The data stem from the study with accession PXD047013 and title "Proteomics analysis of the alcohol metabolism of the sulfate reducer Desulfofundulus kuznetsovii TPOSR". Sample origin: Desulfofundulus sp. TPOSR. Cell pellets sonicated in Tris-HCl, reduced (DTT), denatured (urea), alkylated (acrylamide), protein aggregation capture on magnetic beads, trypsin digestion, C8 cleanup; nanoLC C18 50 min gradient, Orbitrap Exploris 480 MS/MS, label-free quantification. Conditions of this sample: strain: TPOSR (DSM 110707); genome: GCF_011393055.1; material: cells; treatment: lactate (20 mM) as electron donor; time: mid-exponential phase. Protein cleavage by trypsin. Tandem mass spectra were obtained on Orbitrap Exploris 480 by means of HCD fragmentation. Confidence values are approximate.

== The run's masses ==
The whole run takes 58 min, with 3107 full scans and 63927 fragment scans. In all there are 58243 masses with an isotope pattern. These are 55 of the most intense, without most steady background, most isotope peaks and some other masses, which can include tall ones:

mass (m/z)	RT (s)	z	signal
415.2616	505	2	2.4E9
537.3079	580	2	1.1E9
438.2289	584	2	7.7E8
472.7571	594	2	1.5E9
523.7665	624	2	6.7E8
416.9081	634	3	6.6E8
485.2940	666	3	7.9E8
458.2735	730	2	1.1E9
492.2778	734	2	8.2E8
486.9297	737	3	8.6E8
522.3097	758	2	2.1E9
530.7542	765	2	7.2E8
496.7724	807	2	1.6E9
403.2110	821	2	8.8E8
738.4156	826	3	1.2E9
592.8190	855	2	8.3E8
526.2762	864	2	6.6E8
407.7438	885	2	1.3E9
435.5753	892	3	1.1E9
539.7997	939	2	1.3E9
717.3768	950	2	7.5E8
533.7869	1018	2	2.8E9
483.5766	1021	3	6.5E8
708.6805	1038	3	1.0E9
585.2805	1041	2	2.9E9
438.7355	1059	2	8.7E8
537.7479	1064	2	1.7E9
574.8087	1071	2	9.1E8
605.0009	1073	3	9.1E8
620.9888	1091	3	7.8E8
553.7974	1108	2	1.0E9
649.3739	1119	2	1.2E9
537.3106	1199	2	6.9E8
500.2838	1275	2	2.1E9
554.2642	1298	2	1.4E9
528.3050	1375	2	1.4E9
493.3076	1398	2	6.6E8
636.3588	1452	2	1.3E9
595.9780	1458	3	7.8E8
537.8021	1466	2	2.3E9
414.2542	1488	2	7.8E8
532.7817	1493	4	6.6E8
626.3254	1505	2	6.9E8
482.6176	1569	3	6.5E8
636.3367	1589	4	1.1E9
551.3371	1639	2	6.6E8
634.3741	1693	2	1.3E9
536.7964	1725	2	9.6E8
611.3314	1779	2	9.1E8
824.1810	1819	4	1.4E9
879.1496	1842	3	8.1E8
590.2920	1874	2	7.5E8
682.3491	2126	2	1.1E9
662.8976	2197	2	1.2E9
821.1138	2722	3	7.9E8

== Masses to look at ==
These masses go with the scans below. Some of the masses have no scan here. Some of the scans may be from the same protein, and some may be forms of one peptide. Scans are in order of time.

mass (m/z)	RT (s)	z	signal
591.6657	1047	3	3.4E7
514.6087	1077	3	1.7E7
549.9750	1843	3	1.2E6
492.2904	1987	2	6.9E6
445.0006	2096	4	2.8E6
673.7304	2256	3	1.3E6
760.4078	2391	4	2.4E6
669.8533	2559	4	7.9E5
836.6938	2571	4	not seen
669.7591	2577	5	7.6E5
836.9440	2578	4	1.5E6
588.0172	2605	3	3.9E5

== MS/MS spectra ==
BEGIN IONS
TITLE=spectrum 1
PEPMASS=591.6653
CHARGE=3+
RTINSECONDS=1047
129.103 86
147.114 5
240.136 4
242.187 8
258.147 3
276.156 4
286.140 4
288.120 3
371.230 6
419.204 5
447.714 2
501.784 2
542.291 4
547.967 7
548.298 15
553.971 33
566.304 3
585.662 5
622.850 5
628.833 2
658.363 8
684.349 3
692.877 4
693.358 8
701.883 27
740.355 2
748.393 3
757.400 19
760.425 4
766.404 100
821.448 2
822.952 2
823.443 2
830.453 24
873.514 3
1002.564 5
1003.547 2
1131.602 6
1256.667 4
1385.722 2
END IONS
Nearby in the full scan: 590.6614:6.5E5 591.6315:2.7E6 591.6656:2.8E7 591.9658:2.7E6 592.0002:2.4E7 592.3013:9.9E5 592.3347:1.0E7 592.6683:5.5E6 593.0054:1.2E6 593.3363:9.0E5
Proposed peptide: IKESALEEIAREKEK - firm, 99%
Fragment matches:
  129.103 y1-H2O
  147.114 y1
  242.187 b2
  258.147 y2-H2O
  276.156 y2
  288.120 int ESA
  371.230 b3
  501.784 y8^2
  553.971 y14^3
  566.304 y9^2
  585.662 p-H2O^3
  622.850 y10^2
  658.363 y11^2
  692.877 y12-H2O^2
  701.883 y12^2
  757.400 y13-H2O^2
  760.425 y6
  766.404 y13^2
  821.448 y14-H2O^2
  830.453 y14^2
  873.514 y7
  1002.564 y8
  1131.602 y9
  1385.722 y12-NH3

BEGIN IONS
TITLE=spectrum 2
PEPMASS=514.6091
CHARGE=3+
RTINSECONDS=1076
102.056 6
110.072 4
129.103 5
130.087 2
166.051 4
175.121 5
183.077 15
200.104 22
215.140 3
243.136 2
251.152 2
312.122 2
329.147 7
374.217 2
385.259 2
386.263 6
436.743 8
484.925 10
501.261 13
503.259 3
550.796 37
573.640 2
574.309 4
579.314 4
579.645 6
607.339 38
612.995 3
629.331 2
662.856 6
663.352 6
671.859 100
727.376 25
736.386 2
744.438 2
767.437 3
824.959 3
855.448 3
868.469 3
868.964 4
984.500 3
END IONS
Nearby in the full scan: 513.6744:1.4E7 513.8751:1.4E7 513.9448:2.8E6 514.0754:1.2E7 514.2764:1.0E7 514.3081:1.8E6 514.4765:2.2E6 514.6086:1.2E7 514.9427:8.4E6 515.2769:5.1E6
Proposed peptide: AQEIVEAARAEAQR - firm, 99%
Fragment matches:
  102.056 E immonium
  175.121 y1
  183.077 b2-NH3
  200.104 b2
  215.140 int EI-CO
  243.136 int EI
  312.122 b3-NH3
  329.147 b3
  374.217 y3
  436.743 y8^2
  501.261 y9^2
  503.259 y4
  550.796 y10^2
  607.339 y11^2
  662.856 y12-H2O^2
  663.352 y12-NH3^2
  671.859 y12^2
  727.376 y13-NH3^2
  855.448 y8-NH3

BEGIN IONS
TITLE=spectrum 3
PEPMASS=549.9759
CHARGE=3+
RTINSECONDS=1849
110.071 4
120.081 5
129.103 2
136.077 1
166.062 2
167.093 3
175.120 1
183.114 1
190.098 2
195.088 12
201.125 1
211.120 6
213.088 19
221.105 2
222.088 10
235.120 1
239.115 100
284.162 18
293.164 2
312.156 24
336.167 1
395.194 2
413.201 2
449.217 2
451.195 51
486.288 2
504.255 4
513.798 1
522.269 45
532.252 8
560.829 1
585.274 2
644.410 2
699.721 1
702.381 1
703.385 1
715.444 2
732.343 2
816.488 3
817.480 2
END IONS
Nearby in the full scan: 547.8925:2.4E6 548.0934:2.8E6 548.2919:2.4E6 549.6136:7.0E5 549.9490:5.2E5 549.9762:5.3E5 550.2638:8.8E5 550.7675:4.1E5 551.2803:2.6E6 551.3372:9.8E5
Proposed peptide: unidentified

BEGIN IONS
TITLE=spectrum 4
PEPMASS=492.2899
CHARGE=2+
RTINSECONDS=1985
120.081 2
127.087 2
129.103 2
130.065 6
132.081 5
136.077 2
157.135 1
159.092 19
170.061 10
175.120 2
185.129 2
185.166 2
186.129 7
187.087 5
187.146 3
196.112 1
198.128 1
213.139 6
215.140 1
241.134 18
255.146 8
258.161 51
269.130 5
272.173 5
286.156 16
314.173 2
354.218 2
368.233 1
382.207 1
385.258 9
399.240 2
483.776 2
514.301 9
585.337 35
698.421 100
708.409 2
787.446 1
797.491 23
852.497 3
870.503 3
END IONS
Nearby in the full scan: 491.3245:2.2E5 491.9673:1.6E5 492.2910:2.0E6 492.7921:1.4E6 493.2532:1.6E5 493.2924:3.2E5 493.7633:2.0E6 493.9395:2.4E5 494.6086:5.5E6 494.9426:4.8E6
Proposed peptide: WVLAELPR - firm, 99%
Fragment matches:
  157.135 int LA-CO
  159.092 W immonium
  175.120 y1
  185.129 int LA
  255.146 y2-NH3
  258.161 a2
  272.173 y2
  286.156 b2
  314.173 int LAE
  368.233 y3-NH3
  385.258 y3
  399.240 b3
  483.776 p-NH3^2
  514.301 y4
  585.337 y5
  698.421 y6
  797.491 y7

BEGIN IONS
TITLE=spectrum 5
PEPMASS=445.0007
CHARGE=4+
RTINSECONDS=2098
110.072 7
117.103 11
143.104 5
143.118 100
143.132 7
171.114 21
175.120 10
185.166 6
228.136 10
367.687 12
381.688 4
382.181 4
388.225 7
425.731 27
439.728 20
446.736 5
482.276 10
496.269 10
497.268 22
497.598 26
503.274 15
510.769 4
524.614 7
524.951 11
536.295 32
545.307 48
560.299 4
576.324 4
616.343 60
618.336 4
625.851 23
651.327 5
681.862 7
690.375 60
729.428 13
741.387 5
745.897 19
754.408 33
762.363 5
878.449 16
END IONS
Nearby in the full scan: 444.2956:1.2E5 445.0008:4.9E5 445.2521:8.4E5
Proposed peptide: GLVQEVREHLAGALER - firm, 99%
Fragment matches:
  110.072 H immonium
  143.118 a2
  171.114 b2
  175.120 y1
  228.136 int VQ
  503.274 y13^3
  536.295 y14^3
  545.307 y5
  576.324 y10^2
  616.343 y6
  625.851 y11^2
  681.862 y12-NH3^2
  690.375 y12^2
  729.428 y7
  745.897 y13-NH3^2
  754.408 y13^2

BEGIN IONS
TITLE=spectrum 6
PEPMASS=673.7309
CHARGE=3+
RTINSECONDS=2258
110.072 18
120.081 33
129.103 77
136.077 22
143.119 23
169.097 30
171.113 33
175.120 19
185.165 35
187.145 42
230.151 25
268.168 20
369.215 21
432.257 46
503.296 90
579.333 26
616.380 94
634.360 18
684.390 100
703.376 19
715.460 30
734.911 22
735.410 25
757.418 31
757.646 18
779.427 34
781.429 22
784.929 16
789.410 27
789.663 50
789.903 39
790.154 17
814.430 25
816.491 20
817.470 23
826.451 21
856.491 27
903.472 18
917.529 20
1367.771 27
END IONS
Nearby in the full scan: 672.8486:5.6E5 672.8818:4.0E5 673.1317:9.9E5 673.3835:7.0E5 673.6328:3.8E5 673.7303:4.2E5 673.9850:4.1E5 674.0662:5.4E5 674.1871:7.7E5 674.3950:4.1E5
Proposed peptide: GLLPAVTPPAFVVEVPREK - good, 90%
Fragment matches:
  120.081 F immonium
  129.103 y1-H2O
  143.119 a2
  171.113 b2
  268.168 int PAV
  369.215 int PAVT
  432.257 y3
  579.333 y16^3
  684.390 y12^2
  734.911 y13^2
  735.410 y13^2 M+1
  757.418 y6
  856.491 y7
  1367.771 y12

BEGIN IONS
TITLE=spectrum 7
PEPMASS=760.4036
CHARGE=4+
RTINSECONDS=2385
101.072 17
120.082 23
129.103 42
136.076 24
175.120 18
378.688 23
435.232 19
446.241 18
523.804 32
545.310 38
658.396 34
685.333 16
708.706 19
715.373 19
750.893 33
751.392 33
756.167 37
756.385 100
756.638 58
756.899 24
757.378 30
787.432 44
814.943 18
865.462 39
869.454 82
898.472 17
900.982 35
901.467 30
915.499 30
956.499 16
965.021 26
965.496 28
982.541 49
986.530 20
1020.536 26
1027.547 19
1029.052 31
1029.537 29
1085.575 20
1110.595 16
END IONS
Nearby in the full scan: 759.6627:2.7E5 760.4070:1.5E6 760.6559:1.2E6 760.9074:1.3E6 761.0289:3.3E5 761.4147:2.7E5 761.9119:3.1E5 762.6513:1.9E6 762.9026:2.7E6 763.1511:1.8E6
Proposed peptide: AREEAQAIIQQATKAGEEKAQEIVEAAR - firm, 99%
Fragment matches:
  101.072 Q immonium
  175.120 y1
  378.688 b7^2
  435.232 b8^2
  446.241 y4
  545.310 y5
  658.396 y6
  685.333 b6
  708.706 b20^3
  715.373 y13^2
  750.893 y14^2
  751.392 b21^3
  787.432 y7
  814.943 y15^2
  865.462 y16^2
  869.454 b8
  898.472 b17^2
  900.982 y17^2
  915.499 y8
  956.499 y18-NH3^2
  965.021 y18^2
  965.496 b9-NH3
  982.541 b9
  986.530 y9
  1020.536 y19-NH3^2
  1029.052 y19^2
  1085.575 y20^2
  1110.595 b10

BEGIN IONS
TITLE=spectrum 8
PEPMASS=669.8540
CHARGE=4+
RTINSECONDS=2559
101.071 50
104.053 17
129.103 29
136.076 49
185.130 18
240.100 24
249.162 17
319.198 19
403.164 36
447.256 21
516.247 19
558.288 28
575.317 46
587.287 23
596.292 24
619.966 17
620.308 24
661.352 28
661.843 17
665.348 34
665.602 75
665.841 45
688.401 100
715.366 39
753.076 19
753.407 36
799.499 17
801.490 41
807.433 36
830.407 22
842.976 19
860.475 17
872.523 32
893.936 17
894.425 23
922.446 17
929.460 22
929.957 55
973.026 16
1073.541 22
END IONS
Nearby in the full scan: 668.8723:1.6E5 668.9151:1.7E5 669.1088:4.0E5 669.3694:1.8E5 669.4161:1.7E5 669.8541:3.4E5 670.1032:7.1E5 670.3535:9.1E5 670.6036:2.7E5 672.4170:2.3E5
Proposed peptide: QQYLAEMQKAREEAQAIIQQATK - firm, 99%
Fragment matches:
  101.071 a1
  104.053 M immonium
  129.103 y1-H2O
  136.076 Y immonium
  185.130 int LA
  240.100 b2-NH3
  319.198 y3
  403.164 b3-NH3
  447.256 y4
  516.247 b4-NH3
  558.288 y5-NH3
  575.317 y5
  587.287 b5-NH3
  596.292 b10^2
  665.348 y12^2
  665.602 p-NH3^4
  665.841 b11-NH3^2
  688.401 y6
  715.366 y19^3
  753.076 y20^3
  753.407 y20^3 M+1
  801.490 y7
  807.433 y21^3
  830.407 b14-NH3^2
  842.976 y15^2
  872.523 y8
  893.936 b15-H2O^2
  894.425 b15-NH3^2
  929.460 b16-H2O^2
  929.957 b16-NH3^2

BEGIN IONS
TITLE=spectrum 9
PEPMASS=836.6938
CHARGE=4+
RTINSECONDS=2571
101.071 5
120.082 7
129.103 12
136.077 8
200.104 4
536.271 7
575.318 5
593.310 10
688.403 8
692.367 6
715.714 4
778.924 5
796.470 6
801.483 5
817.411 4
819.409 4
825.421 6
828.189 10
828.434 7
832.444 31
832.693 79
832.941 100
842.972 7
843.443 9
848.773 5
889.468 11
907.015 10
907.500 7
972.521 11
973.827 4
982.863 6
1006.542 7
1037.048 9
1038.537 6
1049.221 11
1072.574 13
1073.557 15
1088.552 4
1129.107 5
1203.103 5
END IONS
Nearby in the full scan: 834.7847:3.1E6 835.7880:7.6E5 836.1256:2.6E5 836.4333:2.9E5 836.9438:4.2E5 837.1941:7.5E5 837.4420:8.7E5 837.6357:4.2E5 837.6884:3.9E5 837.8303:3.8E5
Against scan 8, the neutral mass is about 667.36 Da heavier. Shared peaks include scan 8's y5, y6, y7 and y15^2.
Proposed peptide: (pyro)-QAEALRQQYLAEM(ox)QKAREEAQAIIQQATK - good, 90%
Fragment matches:
  101.071 Q immonium
  129.103 y1-H2O
  136.077 Y immonium
  536.271 b9^2
  575.318 y5
  688.403 y6
  778.924 y14^2
  801.483 y7
  832.444 p-NH3^4
  832.693 p-NH3^4 M+1
  832.941 p-NH3^4 M+2
  842.972 y15^2
  907.015 y16^2

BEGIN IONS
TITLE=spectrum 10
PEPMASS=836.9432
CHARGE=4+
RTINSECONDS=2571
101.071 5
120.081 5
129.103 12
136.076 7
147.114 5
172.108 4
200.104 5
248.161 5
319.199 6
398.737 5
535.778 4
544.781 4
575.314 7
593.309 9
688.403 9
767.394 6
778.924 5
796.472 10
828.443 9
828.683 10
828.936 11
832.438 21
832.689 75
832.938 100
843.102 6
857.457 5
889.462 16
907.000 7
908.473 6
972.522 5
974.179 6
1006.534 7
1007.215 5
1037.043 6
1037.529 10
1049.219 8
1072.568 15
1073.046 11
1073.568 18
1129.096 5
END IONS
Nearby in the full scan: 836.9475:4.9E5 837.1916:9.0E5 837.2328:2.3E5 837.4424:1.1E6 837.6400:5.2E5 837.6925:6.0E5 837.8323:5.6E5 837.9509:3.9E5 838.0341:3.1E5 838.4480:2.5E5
Compared with scan 8, the neutral mass is about 668.36 Da heavier. Recurring here: scan 8's y3, y5 and y6.
Proposed peptide: QAEALRQQYLAEMQKAREEAQAIIQQATK - good, 90%
Fragment matches:
  101.071 a1
  129.103 y1-H2O
  136.076 Y immonium
  147.114 y1
  172.108 a2
  200.104 b2
  248.161 y2
  319.199 y3
  535.778 b9-H2O^2
  544.781 b9^2
  575.314 y5
  688.403 y6
  778.924 y14^2
  832.438 p-H2O^4
  832.689 p-NH3^4
  832.938 p-NH3^4 M+1
  907.000 y16^2
  908.473 b8-NH3
  972.522 y17^2
  1037.043 y18^2
  1049.219 y27^3
  1072.568 y19^2
  1073.046 b18^2
  1129.096 y20^2

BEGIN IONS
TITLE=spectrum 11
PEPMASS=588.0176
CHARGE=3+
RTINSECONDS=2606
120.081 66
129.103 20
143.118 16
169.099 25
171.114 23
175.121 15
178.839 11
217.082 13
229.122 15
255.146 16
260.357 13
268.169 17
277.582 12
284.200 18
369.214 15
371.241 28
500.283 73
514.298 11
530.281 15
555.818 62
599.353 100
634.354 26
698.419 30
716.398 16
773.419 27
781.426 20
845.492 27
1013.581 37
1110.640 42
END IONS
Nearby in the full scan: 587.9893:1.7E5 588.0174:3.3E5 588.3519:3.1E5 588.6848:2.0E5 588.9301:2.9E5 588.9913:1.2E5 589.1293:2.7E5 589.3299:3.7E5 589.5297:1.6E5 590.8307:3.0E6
Compared with scan 6, the neutral mass is about 257.14 Da lighter. The peaks in common include that scan's b2. Moved by the same mass, divided by the ion's charge: that scan's y3 to 175.121 (y1 here), y6 to 500.283 (y4 here), y7 to 599.353 (y5 here), y12 to 1110.640 (y10 here), y12^2 to 555.818 (y10^2 here).
Proposed peptide: GLLPAVTPPAFVVEVPR - firm, 99%
Fragment matches:
  120.081 F immonium
  143.118 a2
  169.099 int PA
  171.114 b2
  175.121 y1
  255.146 y2-NH3
  284.200 b3
  369.214 int PAVT
  371.241 y3
  500.283 y4
  555.818 y10^2
  599.353 y5
  698.419 y6
  845.492 y7
  1013.581 y9
  1110.640 y10

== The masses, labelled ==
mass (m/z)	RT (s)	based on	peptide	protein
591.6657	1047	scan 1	IKESALEEIAREKEK	atpF
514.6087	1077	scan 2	AQEIVEAARAEAQR	atpF
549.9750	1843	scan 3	no label	-
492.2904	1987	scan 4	WVLAELPR	argS
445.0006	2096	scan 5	GLVQEVREHLAGALER	argS
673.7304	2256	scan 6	GLLPAVTPPAFVVEVPREK	argS
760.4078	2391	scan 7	AREEAQAIIQQATKAGEEKAQEIVEAAR	atpF
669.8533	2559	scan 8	QQYLAEMQKAREEAQAIIQQATK	atpF
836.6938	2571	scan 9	(pyro)-QAEALRQQYLAEM(ox)QKAREEAQAIIQQATK	atpF
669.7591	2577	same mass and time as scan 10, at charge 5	QAEALRQQYLAEMQKAREEAQAIIQQATK	atpF
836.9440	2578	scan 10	QAEALRQQYLAEMQKAREEAQAIIQQATK	atpF
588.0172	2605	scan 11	GLLPAVTPPAFVVEVPR	argS

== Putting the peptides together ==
- Scans 1, 2, 7, 8, 9 and 10: 5 peptides of ATP synthase subunit b (atpF, A0A1M6HP03, Desulfofundulus thermosubterraneus). These scans cover residues 56-118 of its 164 residues.
- Scans 4, 5, 6 and 11: 4 peptides of Arginine--tRNA ligase (argS, A0A1M6KBN1, Desulfofundulus thermosubterraneus). These scans cover residues 3-18, 27-45 and 103-110 of its 558 residues.